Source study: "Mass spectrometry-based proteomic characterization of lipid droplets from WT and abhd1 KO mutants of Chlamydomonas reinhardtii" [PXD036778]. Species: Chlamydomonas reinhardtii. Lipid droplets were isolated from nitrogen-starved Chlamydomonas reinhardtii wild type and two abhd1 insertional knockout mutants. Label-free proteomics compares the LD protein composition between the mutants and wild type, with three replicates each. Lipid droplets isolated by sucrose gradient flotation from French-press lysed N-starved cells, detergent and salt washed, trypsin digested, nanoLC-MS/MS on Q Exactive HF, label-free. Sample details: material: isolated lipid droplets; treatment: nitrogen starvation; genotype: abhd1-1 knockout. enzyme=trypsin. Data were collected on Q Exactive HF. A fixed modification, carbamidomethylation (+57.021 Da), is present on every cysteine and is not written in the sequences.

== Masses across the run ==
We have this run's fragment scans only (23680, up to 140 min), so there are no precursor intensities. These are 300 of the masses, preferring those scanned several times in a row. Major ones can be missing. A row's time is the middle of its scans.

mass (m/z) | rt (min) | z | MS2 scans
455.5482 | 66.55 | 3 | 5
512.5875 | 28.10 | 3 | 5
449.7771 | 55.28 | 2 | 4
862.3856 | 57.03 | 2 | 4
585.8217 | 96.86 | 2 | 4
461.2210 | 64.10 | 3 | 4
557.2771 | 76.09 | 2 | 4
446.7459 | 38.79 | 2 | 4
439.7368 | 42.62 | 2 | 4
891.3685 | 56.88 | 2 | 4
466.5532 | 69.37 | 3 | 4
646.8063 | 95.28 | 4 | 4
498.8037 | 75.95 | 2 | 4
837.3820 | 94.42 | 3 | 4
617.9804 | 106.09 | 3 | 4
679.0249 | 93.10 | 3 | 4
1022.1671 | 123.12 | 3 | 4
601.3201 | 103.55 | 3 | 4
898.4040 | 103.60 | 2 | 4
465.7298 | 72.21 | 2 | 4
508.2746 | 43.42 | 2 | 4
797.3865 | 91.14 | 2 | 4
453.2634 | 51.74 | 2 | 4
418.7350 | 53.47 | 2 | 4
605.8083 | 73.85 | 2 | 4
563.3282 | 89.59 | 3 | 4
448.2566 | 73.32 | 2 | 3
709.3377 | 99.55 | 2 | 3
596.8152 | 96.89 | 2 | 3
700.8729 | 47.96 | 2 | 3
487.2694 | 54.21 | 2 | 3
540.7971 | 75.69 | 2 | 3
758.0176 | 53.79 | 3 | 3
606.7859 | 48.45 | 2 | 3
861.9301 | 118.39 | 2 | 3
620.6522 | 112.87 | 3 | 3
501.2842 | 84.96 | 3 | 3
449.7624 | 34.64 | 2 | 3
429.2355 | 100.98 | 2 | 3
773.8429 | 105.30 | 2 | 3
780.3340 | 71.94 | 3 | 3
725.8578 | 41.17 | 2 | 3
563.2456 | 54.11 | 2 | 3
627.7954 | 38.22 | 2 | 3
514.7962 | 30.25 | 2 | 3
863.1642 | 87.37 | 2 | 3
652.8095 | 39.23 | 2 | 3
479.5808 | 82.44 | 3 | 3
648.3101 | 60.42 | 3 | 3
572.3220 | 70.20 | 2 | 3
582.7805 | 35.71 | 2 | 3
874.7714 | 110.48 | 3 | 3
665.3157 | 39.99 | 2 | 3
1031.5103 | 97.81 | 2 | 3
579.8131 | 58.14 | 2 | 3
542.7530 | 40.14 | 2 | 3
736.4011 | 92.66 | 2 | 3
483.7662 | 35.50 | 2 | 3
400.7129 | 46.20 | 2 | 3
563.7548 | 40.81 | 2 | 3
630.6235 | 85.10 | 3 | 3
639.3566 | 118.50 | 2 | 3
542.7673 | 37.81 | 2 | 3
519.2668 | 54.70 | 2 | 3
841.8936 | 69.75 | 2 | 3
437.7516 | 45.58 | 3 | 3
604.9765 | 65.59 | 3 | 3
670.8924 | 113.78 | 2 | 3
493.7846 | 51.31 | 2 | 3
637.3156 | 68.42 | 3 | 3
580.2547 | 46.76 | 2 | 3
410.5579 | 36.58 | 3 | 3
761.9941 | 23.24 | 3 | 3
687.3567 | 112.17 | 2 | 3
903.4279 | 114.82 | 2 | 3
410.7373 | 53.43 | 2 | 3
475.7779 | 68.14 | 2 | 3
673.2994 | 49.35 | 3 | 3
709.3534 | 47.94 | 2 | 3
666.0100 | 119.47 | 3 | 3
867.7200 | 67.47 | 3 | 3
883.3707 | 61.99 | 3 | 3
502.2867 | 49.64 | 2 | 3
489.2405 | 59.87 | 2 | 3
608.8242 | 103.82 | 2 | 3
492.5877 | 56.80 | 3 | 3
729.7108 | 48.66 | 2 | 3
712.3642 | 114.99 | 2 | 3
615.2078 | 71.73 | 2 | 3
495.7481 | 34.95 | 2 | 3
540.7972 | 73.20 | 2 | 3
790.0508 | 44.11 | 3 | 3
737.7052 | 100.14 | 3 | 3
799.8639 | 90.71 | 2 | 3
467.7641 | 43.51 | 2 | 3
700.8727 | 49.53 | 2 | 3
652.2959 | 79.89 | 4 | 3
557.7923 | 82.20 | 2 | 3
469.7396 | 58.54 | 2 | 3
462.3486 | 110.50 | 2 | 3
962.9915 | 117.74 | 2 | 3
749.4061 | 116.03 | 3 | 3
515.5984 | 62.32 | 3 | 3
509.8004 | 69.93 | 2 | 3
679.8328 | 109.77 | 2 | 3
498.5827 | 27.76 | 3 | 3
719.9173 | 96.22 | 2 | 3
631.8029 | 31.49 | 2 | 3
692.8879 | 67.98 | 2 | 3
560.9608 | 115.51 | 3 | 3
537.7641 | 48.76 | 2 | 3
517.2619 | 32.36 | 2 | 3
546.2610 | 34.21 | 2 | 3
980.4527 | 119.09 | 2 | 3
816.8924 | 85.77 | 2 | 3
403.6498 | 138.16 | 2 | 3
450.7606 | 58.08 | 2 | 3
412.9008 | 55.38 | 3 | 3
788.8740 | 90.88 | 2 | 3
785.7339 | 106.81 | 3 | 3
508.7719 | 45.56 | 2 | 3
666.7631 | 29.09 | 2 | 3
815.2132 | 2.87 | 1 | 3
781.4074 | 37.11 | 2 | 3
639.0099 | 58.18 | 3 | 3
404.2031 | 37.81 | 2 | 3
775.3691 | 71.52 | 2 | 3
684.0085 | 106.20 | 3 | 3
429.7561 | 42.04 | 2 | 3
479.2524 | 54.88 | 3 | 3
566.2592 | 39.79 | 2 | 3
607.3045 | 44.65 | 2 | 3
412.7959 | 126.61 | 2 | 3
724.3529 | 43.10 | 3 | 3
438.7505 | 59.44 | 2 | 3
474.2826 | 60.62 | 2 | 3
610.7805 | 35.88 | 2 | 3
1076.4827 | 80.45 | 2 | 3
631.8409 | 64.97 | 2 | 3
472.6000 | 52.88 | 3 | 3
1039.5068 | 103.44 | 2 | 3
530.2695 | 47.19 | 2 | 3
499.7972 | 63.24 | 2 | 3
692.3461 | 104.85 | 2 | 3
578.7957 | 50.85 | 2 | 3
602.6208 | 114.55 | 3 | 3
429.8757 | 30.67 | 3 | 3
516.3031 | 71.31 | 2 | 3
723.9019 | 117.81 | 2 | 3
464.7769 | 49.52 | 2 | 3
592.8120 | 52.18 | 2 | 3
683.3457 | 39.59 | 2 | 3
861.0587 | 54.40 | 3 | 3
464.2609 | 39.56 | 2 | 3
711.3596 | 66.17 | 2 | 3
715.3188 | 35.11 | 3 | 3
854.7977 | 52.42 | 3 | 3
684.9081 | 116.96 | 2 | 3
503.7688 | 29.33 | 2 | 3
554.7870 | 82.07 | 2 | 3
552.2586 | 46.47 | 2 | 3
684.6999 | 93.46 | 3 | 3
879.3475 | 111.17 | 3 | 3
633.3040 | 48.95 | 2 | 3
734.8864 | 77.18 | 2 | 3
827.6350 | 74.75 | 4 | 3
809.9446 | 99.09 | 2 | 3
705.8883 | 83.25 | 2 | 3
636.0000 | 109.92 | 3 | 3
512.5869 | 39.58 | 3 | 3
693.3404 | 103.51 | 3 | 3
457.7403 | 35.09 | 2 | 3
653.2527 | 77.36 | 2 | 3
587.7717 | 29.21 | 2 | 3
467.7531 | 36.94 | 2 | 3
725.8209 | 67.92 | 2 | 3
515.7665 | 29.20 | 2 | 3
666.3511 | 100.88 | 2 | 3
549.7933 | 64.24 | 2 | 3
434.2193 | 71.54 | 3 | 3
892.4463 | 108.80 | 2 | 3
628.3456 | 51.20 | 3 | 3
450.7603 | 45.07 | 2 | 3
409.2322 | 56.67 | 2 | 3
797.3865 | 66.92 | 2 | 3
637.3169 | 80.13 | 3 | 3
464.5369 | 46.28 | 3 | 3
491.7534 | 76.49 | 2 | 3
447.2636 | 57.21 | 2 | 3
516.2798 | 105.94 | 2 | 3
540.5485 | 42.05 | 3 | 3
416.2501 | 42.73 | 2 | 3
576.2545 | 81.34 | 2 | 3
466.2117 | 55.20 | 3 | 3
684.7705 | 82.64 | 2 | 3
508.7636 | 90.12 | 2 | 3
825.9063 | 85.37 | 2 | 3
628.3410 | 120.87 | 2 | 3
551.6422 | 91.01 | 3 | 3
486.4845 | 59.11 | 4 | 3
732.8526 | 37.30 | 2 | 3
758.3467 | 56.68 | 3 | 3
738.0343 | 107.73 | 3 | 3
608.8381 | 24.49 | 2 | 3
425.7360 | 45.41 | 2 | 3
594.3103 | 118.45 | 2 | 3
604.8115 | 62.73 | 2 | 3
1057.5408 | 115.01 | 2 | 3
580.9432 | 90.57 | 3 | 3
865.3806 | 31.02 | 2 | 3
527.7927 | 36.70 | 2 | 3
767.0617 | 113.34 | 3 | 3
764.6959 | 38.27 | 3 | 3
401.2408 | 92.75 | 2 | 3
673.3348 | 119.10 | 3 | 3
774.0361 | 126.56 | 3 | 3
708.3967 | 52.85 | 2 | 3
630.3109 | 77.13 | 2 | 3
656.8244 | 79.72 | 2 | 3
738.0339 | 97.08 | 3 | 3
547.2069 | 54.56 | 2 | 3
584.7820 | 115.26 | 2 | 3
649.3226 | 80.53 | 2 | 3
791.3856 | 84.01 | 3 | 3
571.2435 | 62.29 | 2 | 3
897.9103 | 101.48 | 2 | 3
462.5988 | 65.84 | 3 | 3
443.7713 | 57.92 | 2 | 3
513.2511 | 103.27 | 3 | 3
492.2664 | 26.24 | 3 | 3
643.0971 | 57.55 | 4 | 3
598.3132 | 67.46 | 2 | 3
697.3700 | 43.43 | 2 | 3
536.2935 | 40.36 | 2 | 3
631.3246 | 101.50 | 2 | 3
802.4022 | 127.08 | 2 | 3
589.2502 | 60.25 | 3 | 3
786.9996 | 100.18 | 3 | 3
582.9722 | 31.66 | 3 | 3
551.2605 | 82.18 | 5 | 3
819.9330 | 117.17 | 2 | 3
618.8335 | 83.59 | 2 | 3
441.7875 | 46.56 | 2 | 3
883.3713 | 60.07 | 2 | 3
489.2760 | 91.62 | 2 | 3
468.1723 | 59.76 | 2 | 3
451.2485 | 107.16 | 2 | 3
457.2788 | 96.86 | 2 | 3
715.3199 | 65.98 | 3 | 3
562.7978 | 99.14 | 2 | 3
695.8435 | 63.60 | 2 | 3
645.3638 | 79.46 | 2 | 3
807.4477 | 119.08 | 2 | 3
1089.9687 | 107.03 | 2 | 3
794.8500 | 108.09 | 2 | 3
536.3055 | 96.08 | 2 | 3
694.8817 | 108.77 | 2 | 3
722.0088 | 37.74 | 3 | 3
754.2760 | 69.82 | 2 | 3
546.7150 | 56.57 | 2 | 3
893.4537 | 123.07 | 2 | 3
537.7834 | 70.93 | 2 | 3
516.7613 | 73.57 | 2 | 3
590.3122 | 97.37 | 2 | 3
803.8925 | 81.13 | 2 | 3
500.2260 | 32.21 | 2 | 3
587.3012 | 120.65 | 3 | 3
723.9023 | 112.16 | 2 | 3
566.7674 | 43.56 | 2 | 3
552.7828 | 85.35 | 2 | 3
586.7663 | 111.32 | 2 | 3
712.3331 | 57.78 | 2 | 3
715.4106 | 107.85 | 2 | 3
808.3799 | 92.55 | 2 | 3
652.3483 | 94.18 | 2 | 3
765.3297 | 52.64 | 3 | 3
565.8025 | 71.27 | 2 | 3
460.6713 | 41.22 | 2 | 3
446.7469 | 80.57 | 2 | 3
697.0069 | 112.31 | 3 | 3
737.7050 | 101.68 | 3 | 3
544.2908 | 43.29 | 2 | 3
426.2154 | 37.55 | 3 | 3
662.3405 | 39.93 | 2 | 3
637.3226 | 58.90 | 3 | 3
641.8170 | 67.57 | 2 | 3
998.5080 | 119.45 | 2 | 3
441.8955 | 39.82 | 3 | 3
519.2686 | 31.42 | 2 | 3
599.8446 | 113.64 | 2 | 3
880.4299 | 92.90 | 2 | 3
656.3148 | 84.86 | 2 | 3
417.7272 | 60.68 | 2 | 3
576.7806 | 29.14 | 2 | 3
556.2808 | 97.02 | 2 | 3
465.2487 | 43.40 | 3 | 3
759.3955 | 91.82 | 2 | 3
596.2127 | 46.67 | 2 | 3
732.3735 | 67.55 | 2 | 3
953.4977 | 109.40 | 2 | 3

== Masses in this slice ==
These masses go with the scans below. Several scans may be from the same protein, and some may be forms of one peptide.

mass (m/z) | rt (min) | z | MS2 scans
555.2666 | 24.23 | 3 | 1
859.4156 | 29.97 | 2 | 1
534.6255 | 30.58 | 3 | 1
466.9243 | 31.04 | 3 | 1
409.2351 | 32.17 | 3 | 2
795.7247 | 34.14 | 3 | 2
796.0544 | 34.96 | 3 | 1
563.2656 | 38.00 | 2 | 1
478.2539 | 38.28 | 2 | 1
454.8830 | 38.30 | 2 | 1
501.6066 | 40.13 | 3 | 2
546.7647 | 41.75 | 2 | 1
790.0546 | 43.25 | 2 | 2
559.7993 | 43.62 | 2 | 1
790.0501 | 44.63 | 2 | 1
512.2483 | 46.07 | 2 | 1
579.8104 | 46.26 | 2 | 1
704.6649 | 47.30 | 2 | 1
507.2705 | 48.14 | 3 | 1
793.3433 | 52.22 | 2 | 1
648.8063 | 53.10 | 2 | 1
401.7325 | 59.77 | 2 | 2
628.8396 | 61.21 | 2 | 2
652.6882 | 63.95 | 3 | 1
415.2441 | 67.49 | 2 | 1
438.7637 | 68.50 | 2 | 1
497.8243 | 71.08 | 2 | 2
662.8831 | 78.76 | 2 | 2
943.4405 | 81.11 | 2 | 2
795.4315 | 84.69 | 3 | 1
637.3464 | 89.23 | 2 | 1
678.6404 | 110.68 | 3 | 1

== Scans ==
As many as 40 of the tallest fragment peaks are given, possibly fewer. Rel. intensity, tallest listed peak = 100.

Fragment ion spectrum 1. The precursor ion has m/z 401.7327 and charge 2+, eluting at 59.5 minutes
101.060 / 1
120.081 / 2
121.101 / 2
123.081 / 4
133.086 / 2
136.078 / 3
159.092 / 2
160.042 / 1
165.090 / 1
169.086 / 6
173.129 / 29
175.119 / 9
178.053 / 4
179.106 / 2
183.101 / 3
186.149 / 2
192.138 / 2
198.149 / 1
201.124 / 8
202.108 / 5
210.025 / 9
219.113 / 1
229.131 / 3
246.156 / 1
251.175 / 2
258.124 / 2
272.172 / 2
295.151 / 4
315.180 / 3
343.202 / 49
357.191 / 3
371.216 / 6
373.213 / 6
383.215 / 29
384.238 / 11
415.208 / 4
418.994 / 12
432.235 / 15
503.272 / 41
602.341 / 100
Peptide candidates: {"SIVAWAR": "99%"}
Peaks accounted for:
ion	m/z
immonium W	159.092
a2	173.129
y1	175.119
b2	201.124
y2-NH3	229.131
y2	246.156
int AW	258.124
int VAW	357.191
y3-NH3	415.208
y3	432.235
y4	503.272
y5	602.341

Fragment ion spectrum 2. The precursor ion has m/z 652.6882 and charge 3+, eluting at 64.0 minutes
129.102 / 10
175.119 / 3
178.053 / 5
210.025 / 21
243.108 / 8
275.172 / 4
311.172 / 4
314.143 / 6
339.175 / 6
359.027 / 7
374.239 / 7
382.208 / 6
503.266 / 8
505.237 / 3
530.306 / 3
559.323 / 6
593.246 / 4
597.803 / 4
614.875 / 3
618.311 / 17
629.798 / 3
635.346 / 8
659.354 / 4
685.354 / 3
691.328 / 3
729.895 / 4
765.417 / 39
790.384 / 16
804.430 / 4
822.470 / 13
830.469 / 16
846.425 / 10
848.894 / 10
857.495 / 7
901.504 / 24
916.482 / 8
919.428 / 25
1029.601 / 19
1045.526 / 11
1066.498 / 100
Peptide candidates: {"AGNALADDAKKAANTAVVGAK": "99%"}
Peaks accounted for:
ion	m/z
y1-H2O	129.102
b3	243.108
y3	275.172
b4	314.143
y4	374.239
y13++	614.875
y15++	729.895
y16++	765.417
y9	830.469
y10	901.504
y11	1029.601

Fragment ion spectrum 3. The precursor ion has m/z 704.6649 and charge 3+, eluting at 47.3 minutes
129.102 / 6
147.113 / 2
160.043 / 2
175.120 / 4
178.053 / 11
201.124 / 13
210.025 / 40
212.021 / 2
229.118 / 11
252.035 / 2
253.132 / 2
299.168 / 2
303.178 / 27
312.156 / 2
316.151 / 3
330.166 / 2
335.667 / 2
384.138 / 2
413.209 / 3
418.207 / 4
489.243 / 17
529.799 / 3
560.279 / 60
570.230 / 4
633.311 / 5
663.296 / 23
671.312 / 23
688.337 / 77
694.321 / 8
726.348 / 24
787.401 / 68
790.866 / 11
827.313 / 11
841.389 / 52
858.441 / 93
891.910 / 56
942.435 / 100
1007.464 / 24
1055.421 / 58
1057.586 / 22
Peptide candidates: {"VETTTEADADAKAVQAADAGR, carrying a sodium ion in place of a proton (+21.982 Da) at an undetermined site": "90%"}
Peaks accounted for:
ion	m/z
y1	175.120
a2	201.124
b2	229.118
y3	303.178
b3-H2O	312.156
b3	330.166
y7-H2O++	335.667
b4-H2O	413.209
y4	418.207
y5	489.243
y6	560.279
y13++	633.311
b13++	663.296
y7-NH3	671.312
y7	688.337
y15++	726.348
y8	787.401
y16++	790.866
y17++	841.389
y9	858.441
y18++	891.910
y19++	942.435
b10	1055.421
y11	1057.586

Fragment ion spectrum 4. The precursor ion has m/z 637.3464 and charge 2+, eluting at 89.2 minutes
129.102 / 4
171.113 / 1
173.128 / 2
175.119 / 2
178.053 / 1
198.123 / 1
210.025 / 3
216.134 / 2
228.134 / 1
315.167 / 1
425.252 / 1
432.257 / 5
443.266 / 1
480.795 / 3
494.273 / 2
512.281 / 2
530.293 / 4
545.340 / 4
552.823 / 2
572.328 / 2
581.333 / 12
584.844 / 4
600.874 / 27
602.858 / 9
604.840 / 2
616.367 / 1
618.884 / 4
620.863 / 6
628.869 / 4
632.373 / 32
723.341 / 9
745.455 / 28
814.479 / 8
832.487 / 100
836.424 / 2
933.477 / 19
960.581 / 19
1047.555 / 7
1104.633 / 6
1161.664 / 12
Peptide candidates: {"ILNPIGEGAFSR": "90%"}
Peaks accounted for:
ion	m/z
y1	175.119
y7	723.341
y8	836.424
y9	933.477

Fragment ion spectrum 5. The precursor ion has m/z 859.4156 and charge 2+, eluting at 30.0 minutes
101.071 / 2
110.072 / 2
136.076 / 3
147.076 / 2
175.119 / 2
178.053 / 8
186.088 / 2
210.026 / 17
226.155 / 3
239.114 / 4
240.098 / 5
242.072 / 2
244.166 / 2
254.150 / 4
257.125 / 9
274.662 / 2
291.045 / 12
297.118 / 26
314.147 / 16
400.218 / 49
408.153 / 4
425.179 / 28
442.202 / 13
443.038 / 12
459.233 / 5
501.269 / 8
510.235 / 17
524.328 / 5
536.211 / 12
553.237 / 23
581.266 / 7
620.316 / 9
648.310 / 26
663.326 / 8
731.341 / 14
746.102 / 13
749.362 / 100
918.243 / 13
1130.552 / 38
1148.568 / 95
Peptide candidates: {"QGQQQPAAAAEHTPGVQ": "90%"}
Peaks accounted for:
ion	m/z
a1	101.071
immonium H	110.072
y1	147.076
b2	186.088
int HT	239.114
int PGV	254.150
int QQ	257.125
b3-NH3	297.118
b3	314.147
y4	400.218
b4-NH3	425.179
b4	442.202
y5	501.269
b5-NH3	553.237
y6-H2O	620.316
y7-H2O	749.362
y12-H2O	1130.552
y12	1148.568

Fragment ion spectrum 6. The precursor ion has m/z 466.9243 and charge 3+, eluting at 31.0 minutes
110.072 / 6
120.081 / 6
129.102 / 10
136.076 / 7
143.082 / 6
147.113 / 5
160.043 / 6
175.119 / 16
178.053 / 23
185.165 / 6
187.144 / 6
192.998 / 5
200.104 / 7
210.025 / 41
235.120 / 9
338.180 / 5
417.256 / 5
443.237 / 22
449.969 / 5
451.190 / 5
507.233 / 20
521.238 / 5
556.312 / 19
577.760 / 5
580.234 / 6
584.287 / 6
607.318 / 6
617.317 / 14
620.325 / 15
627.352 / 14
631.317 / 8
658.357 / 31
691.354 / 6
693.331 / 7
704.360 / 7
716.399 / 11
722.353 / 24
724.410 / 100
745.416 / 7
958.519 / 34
Peptide candidates: {"AAGAVAPHPGINPAR": "80%"}
Peaks accounted for:
ion	m/z
immonium H	110.072
b2	143.082
y1	175.119
b3	200.104
int PH	235.120
b8++	338.180
y11-NH3++	556.312
y13-NH3++	620.325
y6	627.352
y7	724.410
y9	958.519

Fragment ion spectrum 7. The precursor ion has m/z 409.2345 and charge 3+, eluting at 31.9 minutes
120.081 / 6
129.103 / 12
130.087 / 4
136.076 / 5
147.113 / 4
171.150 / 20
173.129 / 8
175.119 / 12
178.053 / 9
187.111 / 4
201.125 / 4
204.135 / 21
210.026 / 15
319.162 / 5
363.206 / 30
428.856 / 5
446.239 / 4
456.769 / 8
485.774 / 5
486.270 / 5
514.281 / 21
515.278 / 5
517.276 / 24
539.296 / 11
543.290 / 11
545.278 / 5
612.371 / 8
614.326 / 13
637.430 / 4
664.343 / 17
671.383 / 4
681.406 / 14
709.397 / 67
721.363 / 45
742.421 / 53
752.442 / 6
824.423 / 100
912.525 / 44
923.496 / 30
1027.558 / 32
Peptide candidates: {"VVDGLARPVDGK": "99%"}
Peaks accounted for:
ion	m/z
y1-H2O	129.103
y1-NH3	130.087
y1	147.113
a2	171.150
y2-NH3	187.111
y2	204.135
y3	319.162
y7-NH3++	363.206
y9++	456.769
y10++	514.281
y5	515.278
y6	671.383
y7	742.421
y9	912.525
y10	1027.558

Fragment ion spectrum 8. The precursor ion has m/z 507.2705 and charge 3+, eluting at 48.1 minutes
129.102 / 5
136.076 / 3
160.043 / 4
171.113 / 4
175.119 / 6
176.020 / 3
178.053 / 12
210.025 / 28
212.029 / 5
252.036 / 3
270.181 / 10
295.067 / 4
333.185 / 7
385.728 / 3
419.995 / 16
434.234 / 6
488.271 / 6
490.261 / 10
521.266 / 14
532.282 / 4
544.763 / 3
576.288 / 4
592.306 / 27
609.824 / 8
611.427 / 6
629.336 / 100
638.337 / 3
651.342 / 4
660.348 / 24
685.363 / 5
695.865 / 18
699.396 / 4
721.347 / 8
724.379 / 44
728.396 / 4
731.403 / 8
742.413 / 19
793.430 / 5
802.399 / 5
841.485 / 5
Peptide candidates: {"AGATIRDLEASTGTR selected as M+1": "99%"}
Peaks accounted for:
ion	m/z
y1	175.119
y3	333.185
y4	434.234
y5	521.266
y10-NH3++	544.763
y6	592.306
y11++	609.824
y12-H2O++	651.342
y12++	660.348
b7	685.363
y13++	695.865
y7	721.347
y14++	724.379

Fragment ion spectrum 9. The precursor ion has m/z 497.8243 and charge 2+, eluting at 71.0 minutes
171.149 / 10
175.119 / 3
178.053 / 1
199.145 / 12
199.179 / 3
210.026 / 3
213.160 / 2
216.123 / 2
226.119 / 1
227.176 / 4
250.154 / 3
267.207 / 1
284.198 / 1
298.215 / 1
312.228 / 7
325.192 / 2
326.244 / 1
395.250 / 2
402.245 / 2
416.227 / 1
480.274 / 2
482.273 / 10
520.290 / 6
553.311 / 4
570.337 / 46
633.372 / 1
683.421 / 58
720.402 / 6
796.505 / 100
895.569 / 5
Peptide candidates: {"VVLLAPGAVR": "99%"}
Peaks accounted for:
ion	m/z
a2	171.149
y1	175.119
b2	199.145
int LL-CO	199.179
int VL	213.160
int APG	226.119
int LL	227.176
y5++	250.154
int LLA	298.215
b3	312.228
int VLL	326.244
y4	402.245
y5-NH3	482.273
y6-NH3	553.311
y6	570.337
y7	683.421
y8	796.505
y9	895.569

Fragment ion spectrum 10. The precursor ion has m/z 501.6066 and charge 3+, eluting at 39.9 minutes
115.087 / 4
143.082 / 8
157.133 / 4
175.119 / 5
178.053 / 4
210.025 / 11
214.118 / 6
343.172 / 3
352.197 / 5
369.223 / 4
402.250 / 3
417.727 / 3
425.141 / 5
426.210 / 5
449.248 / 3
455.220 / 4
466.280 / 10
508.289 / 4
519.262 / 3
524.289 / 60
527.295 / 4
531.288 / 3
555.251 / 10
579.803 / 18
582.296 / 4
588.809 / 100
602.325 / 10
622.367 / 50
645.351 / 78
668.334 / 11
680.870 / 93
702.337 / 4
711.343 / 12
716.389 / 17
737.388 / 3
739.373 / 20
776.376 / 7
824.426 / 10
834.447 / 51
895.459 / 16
Peptide candidates: {"AAALEGRPDVGPPPR": "99%"}
Peaks accounted for:
ion	m/z
a2	115.087
b2	143.082
y1	175.119
b3	214.118
int EGR	343.172
y3-NH3	352.197
y3	369.223
y8++	417.727
int GRPD	426.210
y4-NH3	449.248
y4	466.280
y10++	524.289
y11-H2O++	579.803
y11++	588.809
y6	622.367
y12++	645.351
y13++	680.870
y14++	716.389
y7	737.388
y8	834.447

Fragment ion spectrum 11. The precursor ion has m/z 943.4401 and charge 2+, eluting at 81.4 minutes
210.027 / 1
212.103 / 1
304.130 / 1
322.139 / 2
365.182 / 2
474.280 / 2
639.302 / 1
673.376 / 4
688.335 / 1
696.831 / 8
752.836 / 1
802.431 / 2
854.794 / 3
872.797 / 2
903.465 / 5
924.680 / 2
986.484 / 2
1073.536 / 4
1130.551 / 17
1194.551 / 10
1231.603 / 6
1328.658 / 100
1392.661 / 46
Peptide candidates: {"ATGYTPTGSM(+15.99)TEAQWLR": "90%"}
Peaks accounted for:
ion	m/z
b3-H2O	212.103
int TGY-H2O	304.130
int TGY	322.139
y3	474.280
y11-H2O++	639.302
y5	673.376
y12++	696.831
y7	903.465
y9-CH4SO	1073.536
y10-CH4SO	1130.551
y10	1194.551
y11-CH4SO	1231.603
y12-CH4SO	1328.658
y12	1392.661

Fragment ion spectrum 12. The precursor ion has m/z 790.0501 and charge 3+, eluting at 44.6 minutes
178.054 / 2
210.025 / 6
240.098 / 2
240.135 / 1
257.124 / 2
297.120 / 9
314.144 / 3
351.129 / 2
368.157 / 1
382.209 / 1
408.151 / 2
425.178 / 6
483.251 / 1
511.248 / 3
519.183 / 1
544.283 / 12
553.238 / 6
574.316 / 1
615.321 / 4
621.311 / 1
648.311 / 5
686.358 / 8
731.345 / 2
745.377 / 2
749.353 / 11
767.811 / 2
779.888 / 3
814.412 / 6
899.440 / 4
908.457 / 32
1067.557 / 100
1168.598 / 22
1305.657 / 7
Peptide candidates: {"(-17.03)-QGQQQPAAAAEHTPGVQAAPTGNR": "90%"}
Peaks accounted for:
ion	m/z
int PAA	240.135
int QQ	257.124
b3	297.120
int GQQ	314.144
int EHT	368.157
int PGVQ	382.209
b4-NH3	408.151
b4	425.178
int PAAAAE	511.248
y5	544.283
b5	553.238
y6	615.321
y7	686.358
y16-H2O++	779.888
y8	814.412
y19-H2O++	899.440
y19++	908.457
y11	1067.557
y12	1168.598
y13	1305.657

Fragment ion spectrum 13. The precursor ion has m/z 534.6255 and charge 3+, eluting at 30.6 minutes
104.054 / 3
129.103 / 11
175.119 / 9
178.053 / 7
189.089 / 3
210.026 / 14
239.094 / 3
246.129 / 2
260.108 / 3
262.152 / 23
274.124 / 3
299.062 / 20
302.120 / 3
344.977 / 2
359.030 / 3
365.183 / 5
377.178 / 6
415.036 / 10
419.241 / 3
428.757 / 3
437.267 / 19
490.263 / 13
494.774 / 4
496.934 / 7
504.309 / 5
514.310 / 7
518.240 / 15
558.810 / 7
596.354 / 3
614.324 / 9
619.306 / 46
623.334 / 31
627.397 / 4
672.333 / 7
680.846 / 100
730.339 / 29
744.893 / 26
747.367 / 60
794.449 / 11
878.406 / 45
Peptide candidates: {"IKDEQDQTLSLRR": "99%"}
Peaks accounted for:
ion	m/z
y1	175.119
y7-NH3++	428.757
y7++	437.267
y12+++	496.934
y4-NH3	514.310
y9++	558.810
y10++	623.334
y5-NH3	627.397
y11-NH3++	672.333
y11++	680.846
y12++	744.893

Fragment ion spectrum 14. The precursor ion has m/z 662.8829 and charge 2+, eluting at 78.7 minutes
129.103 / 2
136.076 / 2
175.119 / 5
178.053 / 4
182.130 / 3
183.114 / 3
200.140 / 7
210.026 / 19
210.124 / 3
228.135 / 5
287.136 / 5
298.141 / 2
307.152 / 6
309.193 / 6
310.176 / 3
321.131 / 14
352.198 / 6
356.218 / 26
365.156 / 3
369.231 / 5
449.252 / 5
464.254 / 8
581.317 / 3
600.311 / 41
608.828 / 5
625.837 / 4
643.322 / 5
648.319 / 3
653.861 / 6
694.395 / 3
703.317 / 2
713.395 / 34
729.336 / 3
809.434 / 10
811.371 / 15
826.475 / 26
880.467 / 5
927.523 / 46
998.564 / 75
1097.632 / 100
Peptide candidates: {"QVVATLLGSSPPR": "99%"}
Peaks accounted for:
ion	m/z
y1	175.119
a2	200.140
b2-H2O	210.124
b2	228.135
b3-H2O	309.193
b3-NH3	310.176
y3-NH3	352.198
y6	600.311
y7	713.395
y8	826.475
y9	927.523
y10	998.564
y11	1097.632

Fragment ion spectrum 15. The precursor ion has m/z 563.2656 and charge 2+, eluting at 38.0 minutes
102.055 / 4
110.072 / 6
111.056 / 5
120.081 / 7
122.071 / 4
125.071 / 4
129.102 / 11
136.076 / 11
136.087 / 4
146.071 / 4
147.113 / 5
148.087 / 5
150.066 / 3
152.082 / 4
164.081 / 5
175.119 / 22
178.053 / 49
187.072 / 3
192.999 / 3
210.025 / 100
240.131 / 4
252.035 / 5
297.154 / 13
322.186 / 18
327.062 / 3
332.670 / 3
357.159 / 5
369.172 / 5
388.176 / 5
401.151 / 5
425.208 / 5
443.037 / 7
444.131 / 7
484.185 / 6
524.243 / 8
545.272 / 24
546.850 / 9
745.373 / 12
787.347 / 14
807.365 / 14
Peptide candidates: none found

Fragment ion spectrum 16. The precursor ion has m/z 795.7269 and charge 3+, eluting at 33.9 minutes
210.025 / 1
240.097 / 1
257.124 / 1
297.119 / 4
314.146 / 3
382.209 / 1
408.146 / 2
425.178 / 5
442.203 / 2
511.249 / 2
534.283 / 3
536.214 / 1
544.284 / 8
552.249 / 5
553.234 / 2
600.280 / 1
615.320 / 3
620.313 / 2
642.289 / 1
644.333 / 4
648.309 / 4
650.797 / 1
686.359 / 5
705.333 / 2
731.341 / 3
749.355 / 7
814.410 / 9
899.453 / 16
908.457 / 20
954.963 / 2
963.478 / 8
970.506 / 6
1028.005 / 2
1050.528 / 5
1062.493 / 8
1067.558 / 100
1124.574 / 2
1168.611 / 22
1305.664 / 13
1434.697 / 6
Against scan 12, this peptide measures about 17.03 Da heavier. Recurring here: that scan's y5, y6, y7, y8, y11, y12, y13 and y19++. Shifted by that mass: that scan's b3 to 314.146, b4 to 442.203.
Peptide candidates: {"QGQQQPAAAAEHTPGVQAAPTGNR": "98%"}
Peaks accounted for:
ion	m/z
int QQ	257.124
b3-NH3	297.119
b3	314.146
int PGVQ	382.209
b4-NH3	425.178
b4	442.203
int PAAAAE	511.249
y11++	534.283
y5	544.284
b5-H2O	552.249
b5-NH3	553.234
b12-H2O++	600.280
y6	615.320
y13-H2O++	644.333
y7	686.359
y8	814.410
y19-H2O++	899.453
y19++	908.457
y20-H2O++	963.478
y10	970.506
y21-NH3++	1028.005
y11-NH3	1050.528
b11-H2O	1062.493
y11	1067.558
y12	1168.611
y13	1305.664
y14	1434.697

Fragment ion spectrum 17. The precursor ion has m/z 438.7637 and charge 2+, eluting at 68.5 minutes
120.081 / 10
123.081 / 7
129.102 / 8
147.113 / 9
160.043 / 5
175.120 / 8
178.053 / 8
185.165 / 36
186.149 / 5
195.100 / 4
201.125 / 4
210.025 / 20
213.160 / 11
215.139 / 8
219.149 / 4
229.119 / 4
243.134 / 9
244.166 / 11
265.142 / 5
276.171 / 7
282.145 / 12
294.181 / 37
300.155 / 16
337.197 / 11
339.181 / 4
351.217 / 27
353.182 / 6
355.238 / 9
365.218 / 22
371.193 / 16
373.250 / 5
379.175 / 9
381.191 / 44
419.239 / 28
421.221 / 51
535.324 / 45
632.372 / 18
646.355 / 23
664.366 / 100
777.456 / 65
Peptide candidates: {"VLEVAAFK": "99%"}
Peaks accounted for:
ion	m/z
immonium F	120.081
y1-H2O	129.102
y1	147.113
a2	185.165
int EV-CO	201.125
b2	213.160
int LE-CO	215.139
int EV	229.119
int LE	243.134
y2-H2O	276.171
int EVA-H2O	282.145
y2	294.181
int EVA	300.155
y3	365.218
int EVAA	371.193
y5	535.324
y6-H2O	646.355
y6	664.366
y7	777.456

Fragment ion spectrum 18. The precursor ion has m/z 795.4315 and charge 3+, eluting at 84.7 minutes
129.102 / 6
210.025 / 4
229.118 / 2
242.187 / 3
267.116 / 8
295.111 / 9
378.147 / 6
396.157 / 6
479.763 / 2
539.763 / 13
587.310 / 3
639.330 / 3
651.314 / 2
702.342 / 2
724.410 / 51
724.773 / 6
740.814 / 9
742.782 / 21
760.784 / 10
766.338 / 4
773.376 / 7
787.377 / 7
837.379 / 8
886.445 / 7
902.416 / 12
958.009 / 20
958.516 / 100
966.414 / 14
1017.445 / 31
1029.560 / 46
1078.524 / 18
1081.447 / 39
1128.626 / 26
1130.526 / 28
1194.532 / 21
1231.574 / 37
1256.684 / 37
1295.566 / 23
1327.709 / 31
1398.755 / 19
Peptide candidates: {"LDLKPGAGSFAAGAVAPHPGINPAR": "90%"}
Peaks accounted for:
ion	m/z
b2	229.118
int LK	242.187
y9++	479.763
y7	724.410
y21++	958.009
y9	958.516
y10	1029.560
b12	1128.626
b14	1256.684
y14	1327.709
y15	1398.755
Further peaks fit a co-eluting peptide: M(+15.99)FTLDEADEM(+15.99)LSR/2 at m/z 795.34, with b2 295.111, b3 396.157, y5 651.314, y6 766.338, y7 837.379, y8 966.414, y9 1081.447, y10 1194.532

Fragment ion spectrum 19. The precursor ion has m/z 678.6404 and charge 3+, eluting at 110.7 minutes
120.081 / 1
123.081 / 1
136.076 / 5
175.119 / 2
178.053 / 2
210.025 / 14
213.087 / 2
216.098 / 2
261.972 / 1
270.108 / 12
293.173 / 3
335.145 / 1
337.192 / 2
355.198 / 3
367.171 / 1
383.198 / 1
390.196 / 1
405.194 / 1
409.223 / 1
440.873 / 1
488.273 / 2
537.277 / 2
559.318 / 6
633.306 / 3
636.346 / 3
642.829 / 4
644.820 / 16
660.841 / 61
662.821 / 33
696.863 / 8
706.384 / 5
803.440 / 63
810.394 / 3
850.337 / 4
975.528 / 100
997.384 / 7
Peptide candidates: {"FEDHFSSM(+15.99)YAPFAEAIR": "90%"}
Peaks accounted for:
ion	m/z
immonium F	120.081
immonium Y	136.076
y1	175.119
y5	559.318
y6	706.384
y7	803.440
b7	850.337
b8	997.384

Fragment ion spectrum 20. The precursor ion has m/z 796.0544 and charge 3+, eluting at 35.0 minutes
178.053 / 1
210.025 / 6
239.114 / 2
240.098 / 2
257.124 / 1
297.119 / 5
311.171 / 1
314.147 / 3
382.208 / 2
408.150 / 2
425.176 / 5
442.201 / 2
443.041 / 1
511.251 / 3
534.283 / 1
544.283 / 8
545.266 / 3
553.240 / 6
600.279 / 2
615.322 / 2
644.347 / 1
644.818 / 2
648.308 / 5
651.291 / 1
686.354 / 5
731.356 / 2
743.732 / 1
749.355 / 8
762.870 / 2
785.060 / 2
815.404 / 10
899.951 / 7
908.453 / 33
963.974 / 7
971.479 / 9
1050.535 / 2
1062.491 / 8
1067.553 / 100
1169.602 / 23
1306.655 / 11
Against scan 16, the neutral mass is about 0.98 Da heavier. Recurring here: scan 16's b3, b4, y5, y6 and y7. Moved by the same mass: that scan's y8 to 815.404, y10 to 971.479, y12 to 1169.602, y13 to 1306.655.
Peptide candidates: {"QGQQQPAAAAEHTPGVQ(+0.98)AAPTGNR": "50%", "QGQQQ(+0.98)PAAAAEHTPGVQAAPTGNR": "25%", "QGQQQPAAAAEHTPGVQAAPTGNR selected as M+1": "5%"}
Peaks accounted for under the best match:
ion	m/z
b3-NH3	297.119
int PAAA	311.171
b3	314.147
int PAAAA	382.208
b4-NH3	425.176
b4	442.201
int PAAAAE	511.251
y5	544.283
b5-NH3	553.240
b12-H2O++	600.279
y6	615.322
y13-H2O++	644.818
b13-NH3++	651.291
y7	686.354
y8	815.404
y19-H2O++	899.951
y20-H2O++	963.974
y10	971.479
y11-H2O	1050.535
b11-H2O	1062.491
y12	1169.602
y13	1306.655

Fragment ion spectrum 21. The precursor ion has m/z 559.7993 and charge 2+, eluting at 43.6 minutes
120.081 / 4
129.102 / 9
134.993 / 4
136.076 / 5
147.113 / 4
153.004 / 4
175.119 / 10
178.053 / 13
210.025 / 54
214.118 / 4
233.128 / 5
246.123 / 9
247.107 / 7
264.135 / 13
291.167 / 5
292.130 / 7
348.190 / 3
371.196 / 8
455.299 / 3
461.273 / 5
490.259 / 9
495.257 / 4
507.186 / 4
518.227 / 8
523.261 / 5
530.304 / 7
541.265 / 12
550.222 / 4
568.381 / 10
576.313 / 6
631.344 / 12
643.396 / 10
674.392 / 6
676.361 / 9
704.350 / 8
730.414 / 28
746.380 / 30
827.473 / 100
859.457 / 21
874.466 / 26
Peptide candidates: {"QYPSIVQQR": "99%"}
Peaks accounted for:
ion	m/z
immonium Y	136.076
y1	175.119
a2	264.135
b2	292.130
y4	530.304
y5	643.396
y6	730.414
y7	827.473

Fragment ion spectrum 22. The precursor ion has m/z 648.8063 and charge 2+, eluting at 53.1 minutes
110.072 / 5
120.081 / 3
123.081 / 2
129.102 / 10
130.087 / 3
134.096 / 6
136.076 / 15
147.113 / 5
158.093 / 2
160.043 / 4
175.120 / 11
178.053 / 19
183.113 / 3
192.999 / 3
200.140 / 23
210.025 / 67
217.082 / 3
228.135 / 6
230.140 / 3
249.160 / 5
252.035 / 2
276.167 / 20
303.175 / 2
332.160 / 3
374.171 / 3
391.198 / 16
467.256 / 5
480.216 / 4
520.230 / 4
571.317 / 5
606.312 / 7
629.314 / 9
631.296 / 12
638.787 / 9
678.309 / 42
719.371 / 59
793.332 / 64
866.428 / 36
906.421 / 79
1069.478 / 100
Peptide candidates: {"NLYLDSAEDTR": "99%"}
Peaks accounted for:
ion	m/z
immonium Y	136.076
y1-NH3	158.093
y1	175.120
a2	200.140
int DT	217.082
b2	228.135
y2	276.167
b3-NH3	374.171
b3	391.198
y4	520.230
y6	678.309
y7	793.332
b8	906.421
y9	1069.478

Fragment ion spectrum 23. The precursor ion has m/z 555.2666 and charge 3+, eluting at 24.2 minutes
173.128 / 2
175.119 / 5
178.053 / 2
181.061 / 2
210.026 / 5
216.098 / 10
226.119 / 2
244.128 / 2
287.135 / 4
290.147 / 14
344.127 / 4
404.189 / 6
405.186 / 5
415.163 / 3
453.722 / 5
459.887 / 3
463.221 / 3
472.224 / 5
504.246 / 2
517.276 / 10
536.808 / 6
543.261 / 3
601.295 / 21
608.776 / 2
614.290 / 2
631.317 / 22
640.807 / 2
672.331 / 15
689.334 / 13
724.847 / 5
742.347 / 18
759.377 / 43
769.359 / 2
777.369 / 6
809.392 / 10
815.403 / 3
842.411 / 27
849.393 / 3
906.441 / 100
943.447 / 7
Peptide candidates: {"SQAPMDKPHAPVDDR": "99%"}
Peaks accounted for:
ion	m/z
y1	175.119
b2	216.098
int DK	244.128
b3	287.135
y2	290.147
int PMD	344.127
int APMD	415.163
y8++	453.722
int PMDK	472.224
y4	504.246
y5	601.295
y11++	640.807
y6	672.331
y12++	689.334
y13++	724.847
y7	809.392
y8	906.441
Further peaks fit a co-eluting peptide: VTM(+15.99)QNLNDR/2 at m/z 553.77, with y3 404.189, y4 517.276, y5 631.317, y6 759.377

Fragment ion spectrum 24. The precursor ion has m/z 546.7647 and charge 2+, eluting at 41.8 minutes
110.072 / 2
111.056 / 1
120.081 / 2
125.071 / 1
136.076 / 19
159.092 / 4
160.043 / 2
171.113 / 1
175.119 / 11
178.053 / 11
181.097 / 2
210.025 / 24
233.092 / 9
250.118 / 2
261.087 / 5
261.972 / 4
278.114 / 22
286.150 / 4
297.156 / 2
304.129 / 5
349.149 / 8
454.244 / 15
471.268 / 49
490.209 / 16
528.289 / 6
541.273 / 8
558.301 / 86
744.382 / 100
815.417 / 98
Peptide candidates: {"YNAWSPAQR": "99%"}
Peaks accounted for:
ion	m/z
immonium Y	136.076
immonium W	159.092
y1	175.119
a2	250.118
b2-NH3	261.087
b2	278.114
y2-NH3	286.150
int PAQ	297.156
b3	349.149
y4-NH3	454.244
y4	471.268
y5-NH3	541.273
y5	558.301
y6	744.382
y7	815.417

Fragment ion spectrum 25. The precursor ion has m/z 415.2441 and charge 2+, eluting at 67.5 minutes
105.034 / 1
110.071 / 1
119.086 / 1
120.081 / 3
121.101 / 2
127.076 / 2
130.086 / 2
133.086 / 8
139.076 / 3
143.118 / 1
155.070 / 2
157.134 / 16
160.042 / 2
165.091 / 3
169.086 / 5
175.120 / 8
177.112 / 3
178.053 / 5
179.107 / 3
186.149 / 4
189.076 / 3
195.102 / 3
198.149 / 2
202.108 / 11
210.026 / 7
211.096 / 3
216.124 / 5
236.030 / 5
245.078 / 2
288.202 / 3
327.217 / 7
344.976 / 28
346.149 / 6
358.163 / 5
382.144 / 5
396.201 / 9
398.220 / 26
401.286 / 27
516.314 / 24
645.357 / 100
Peptide candidates: {"AIEDLIR": "45%", "ALEDLLR": "45%"}
Peaks accounted for under the best match:
ion	m/z
a2	157.134
y1	175.120
int ED	245.078
y2	288.202
int IED	358.163
y3	401.286
y4	516.314
y5	645.357

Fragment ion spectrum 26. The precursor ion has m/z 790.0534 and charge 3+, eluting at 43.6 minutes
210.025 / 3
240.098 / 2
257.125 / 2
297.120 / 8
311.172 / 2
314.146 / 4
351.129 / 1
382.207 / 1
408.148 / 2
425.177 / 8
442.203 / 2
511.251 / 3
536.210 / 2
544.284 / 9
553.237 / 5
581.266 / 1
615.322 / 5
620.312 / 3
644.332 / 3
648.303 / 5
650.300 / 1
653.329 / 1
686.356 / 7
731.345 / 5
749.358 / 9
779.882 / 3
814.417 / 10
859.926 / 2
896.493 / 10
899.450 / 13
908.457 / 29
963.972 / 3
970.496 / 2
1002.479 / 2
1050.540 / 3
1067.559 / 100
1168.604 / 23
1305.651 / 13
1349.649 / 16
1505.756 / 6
The same precursor as scan 12. Recurring here: scan 12's y5, y6, y7, y8, y11, y12, y13 and y19++.
Peptide candidates: {"(-17.03)-QGQQQPAAAAEHTPGVQAAPTGNR": "99%"}
Peaks accounted for:
ion	m/z
int QQ	257.125
b3	297.120
int PAAA	311.172
int GQQ	314.146
int PGVQ	382.207
b4-NH3	408.148
b4	425.177
int GQQQ	442.203
int PAAAAE	511.251
b5-NH3	536.210
y5	544.284
b5	553.237
y6	615.322
y13-H2O++	644.332
y13++	653.329
y7	686.356
y16-H2O++	779.882
y8	814.417
y18++	859.926
y19-H2O++	899.450
y19++	908.457
y20-NH3++	963.972
y10	970.496
y11-NH3	1050.540
y11	1067.559
y12	1168.604
y13	1305.651
y15	1505.756

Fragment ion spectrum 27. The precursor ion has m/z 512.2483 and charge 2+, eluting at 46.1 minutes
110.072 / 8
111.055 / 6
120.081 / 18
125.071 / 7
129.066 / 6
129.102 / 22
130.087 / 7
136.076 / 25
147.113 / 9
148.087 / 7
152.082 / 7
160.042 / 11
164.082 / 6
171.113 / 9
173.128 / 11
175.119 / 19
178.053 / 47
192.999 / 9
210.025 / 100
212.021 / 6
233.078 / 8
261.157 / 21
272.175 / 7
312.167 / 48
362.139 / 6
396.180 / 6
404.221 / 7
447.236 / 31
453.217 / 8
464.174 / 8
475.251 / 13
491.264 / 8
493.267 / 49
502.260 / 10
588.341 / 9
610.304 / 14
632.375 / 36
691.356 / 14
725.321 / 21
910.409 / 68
Peptide candidates: {"LGQDYWNK": "99%"}
Peaks accounted for:
ion	m/z
y1-H2O	129.102
y1-NH3	130.087
immonium Y	136.076
y1	147.113
b2	171.113
y2	261.157
y3	447.236
y4	610.304
y5	725.321
y7	910.409

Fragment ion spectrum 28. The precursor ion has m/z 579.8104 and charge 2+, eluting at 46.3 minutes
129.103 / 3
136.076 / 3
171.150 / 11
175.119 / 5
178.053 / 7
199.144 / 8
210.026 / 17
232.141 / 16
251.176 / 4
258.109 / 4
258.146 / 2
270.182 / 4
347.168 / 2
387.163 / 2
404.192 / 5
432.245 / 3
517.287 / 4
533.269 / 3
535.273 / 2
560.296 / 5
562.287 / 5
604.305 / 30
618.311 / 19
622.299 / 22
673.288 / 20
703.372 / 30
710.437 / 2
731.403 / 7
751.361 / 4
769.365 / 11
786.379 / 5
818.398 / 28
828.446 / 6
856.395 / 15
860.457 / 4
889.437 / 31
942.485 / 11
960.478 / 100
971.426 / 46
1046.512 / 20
Peptide candidates: {"VVAAEAVASDAR": "90%"}
Peaks accounted for:
ion	m/z
a2	171.150
y1	175.119
b2	199.144
int VAS	258.146
b3	270.182
y8	818.398
y9	889.437
y10	960.478
Further peaks fit a co-eluting peptide: VNGGPLGEGLDK/2 at m/z 578.30, with y4 432.245, y6 618.311, y8 828.446, y10 942.485

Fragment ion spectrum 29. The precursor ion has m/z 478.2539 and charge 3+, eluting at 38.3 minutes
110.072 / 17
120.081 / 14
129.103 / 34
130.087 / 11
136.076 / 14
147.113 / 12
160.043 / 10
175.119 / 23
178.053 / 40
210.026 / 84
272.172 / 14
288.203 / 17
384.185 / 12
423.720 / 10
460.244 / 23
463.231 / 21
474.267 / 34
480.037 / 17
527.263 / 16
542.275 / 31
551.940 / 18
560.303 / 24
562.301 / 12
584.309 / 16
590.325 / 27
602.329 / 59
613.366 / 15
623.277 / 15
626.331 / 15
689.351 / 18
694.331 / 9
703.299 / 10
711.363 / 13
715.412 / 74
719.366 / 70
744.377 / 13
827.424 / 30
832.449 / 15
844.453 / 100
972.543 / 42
Peptide candidates: {"LAEM(+15.99)KELQGEIR": "99%"}
Peaks accounted for:
ion	m/z
y1	175.119
y2	288.203
y4	474.267
y9++	560.303
y5-H2O	584.309
y5	602.329
y6	715.412
y7-NH3	827.424
y7	844.453
y8	972.543

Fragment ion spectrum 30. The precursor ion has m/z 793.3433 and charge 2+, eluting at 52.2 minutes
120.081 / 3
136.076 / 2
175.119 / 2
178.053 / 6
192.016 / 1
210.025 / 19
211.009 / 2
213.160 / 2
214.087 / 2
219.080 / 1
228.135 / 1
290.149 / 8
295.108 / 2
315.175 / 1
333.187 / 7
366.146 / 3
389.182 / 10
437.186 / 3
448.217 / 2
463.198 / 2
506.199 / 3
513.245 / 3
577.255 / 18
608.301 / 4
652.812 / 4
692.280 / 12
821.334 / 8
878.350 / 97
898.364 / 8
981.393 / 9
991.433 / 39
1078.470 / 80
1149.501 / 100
Peptide candidates: {"AAFM(+15.99)ASIGEDEDSAR": "99%"}
Peaks accounted for:
ion	m/z
immonium F	120.081
y1	175.119
int M(+15.99)A	219.080
b3	290.149
y3-H2O	315.175
y3	333.187
int AFM(+15.99)	366.146
b4	437.186
y4	448.217
y5	577.255
y6	692.280
y7	821.334
y8	878.350
y9	991.433
y10	1078.470
y11	1149.501

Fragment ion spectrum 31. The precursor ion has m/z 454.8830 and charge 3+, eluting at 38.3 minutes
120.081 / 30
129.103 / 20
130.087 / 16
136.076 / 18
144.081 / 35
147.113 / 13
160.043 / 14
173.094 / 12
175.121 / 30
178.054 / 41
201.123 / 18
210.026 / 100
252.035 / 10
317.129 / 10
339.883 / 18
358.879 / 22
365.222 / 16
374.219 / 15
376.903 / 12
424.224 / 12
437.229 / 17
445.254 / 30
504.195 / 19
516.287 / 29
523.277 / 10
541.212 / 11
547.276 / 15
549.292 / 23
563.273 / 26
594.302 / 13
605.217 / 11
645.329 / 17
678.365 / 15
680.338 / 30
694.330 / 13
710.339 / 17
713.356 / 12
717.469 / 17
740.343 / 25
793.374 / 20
Peptide candidates: {"EAM(+15.99)EGALEAAAQR": "99%"}
Peaks accounted for:
ion	m/z
a2	173.094
y1	175.121
y3	374.219
y4	445.254
y5	516.287
b6	605.217
y6	645.329

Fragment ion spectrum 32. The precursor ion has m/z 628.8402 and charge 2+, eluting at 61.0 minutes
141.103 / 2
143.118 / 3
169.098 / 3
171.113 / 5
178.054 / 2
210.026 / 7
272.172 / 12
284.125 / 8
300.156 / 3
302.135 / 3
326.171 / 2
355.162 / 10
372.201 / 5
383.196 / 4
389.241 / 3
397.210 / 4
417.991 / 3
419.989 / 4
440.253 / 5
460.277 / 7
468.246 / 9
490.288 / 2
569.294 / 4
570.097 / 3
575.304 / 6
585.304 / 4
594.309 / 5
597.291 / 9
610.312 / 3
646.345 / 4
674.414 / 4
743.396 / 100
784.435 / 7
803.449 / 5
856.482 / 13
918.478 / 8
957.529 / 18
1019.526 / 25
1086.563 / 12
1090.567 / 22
Peptide candidates: {"VAETLPADALEK": "99%"}
Peaks accounted for:
ion	m/z
a2	143.118
b2	171.113
int PAD	284.125
b3	300.156
int AET	302.135
int PADA	355.162
y7++	372.201
b4-H2O	383.196
y3	389.241
int LPAD	397.210
y4	460.277
int PADAL	468.246
y5	575.304
int PADALE	597.291
y6	646.345
y7	743.396
y8	856.482
y9	957.529
y10	1086.563
Further peaks fit a co-eluting peptide: APATDEALTELK/2 at m/z 629.83, with b2 169.098, y4 490.288, y6 674.414, y7 803.449, y8 918.478, y9 1019.526, y10 1090.567

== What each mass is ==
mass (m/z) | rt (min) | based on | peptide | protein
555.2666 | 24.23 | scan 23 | SQAPMDKPHAPVDDR | ATP6
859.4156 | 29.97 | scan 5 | QGQQQPAAAAEHTPGVQ | Uncharacterized protein (A0A2K3DNW4)
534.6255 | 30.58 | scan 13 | IKDEQDQTLSLRR | Succinate dehydrogenase [ubiquinone] iron-sulfur subunit, mitochondrial (A8HX04)
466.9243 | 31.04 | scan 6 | AAGAVAPHPGINPAR (uncertain) | AOX1, if the peptide is right
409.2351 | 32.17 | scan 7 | VVDGLARPVDGK | atpA
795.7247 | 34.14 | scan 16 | QGQQQPAAAAEHTPGVQAAPTGNR | Uncharacterized protein (A0A2K3DNW4)
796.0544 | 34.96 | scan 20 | QGQQQPAAAAEHTPGVQ(+0.98)AAPTGNR (modification uncertain) | Uncharacterized protein (A0A2K3DNW4)
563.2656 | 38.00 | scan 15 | no label | -
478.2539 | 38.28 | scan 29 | LAEM(+15.99)KELQGEIR | FAD/NAD(P)-binding domain-containing protein (A0A2K3D749)
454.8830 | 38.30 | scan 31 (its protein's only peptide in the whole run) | EAM(+15.99)EGALEAAAQR | Uncharacterized protein (A8HUC9) (rests on one peptide)
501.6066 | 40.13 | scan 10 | AAALEGRPDVGPPPR | Uncharacterized protein (A0A2K3DJB0)
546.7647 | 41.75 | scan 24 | YNAWSPAQR | NADH-ubiquinone oxidoreductase chain 3 (Q6V502)
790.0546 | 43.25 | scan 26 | (-17.03)-QGQQQPAAAAEHTPGVQAAPTGNR | Uncharacterized protein (A0A2K3DNW4)
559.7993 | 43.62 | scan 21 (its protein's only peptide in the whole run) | QYPSIVQQR | Cationic amino acid transporter C-terminal domain-containing protein (A0A2K3DJT0) (rests on one peptide)
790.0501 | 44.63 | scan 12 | (-17.03)-QGQQQPAAAAEHTPGVQAAPTGNR | Uncharacterized protein (A0A2K3DNW4)
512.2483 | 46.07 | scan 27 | LGQDYWNK | Uncharacterized protein (A8JF47)
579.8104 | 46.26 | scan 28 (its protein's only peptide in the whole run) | VVAAEAVASDAR | Uncharacterized protein (A0A2K3DIZ7) (rests on one peptide)
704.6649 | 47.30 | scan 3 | VETTTEADADAKAVQAADAGR, carrying a sodium ion in place of a proton (+21.982 Da) at an undetermined site | Uncharacterized protein (A0A2K3DNW4)
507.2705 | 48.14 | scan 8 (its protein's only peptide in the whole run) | AGATIRDLEASTGTR selected as M+1 | Circadian RNA-binding protein CHLAMY 1 subunit C1 (Q6RBZ1) (rests on one peptide)
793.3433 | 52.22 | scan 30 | AAFM(+15.99)ASIGEDEDSAR | Glycolipid transfer protein domain-containing protein (A0A2K3DV34)
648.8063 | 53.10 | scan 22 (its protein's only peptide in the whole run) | NLYLDSAEDTR | Aldehyde dehydrogenase domain-containing protein (A0A2K3D385) (rests on one peptide)
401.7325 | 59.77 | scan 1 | SIVAWAR | Uncharacterized protein (A8I9S4)
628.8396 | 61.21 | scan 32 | VAETLPADALEK | NAD(P)H dehydrogenase (quinone) (A8I0H0)
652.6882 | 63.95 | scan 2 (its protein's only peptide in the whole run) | AGNALADDAKKAANTAVVGAK | Uncharacterized protein (A0A2K3E051) (rests on one peptide)
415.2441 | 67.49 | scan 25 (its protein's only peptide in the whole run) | AIEDLIR (I or L uncertain) | Circadian RNA-binding protein CHLAMY 1 subunit C1 (Q6RBZ1) (rests on one peptide)
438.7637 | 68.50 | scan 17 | VLEVAAFK | Uncharacterized protein (A8IKI9)
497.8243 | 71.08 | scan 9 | VVLLAPGAVR | Oxidoreductase (A0A2K3D5K8)
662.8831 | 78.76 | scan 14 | QVVATLLGSSPPR | Oxidoreductase (A0A2K3D5K8)
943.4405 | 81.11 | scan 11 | ATGYTPTGSM(+15.99)TEAQWLR | AOX1
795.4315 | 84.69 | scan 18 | LDLKPGAGSFAAGAVAPHPGINPAR | AOX1
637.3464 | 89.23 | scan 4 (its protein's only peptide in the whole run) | ILNPIGEGAFSR | Protein kinase domain-containing protein (A0A2K3CQ32) (rests on one peptide)
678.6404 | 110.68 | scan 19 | FEDHFSSM(+15.99)YAPFAEAIR | Oxidoreductase (A0A2K3D5K8)

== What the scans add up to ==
- Scans 3, 5, 12, 16, 20 and 26: 3 peptides of Uncharacterized protein (CHLRE_06g278102v5, A0A2K3DNW4). These scans cover residues 143-163 and 169-192 of its 317 residues.
- Scans 8 and 25: 2 peptides of Circadian RNA-binding protein CHLAMY 1 subunit C1 (Q6RBZ1). These scans cover residues 117-131 and 322-328 of its 488 residues.
- Scans 9, 14 and 19: 3 peptides of Oxidoreductase (CHLRE_12g559350v5, A0A2K3D5K8). These scans cover residues 179-188, 199-215 and 235-247 of its 308 residues.
- Scans 11 and 18: 2 peptides of Ubiquinol oxidase (AOX1, O65000). These scans cover residues 77-101 and 166-182 of its 360 residues. Scan 6 may belong here too.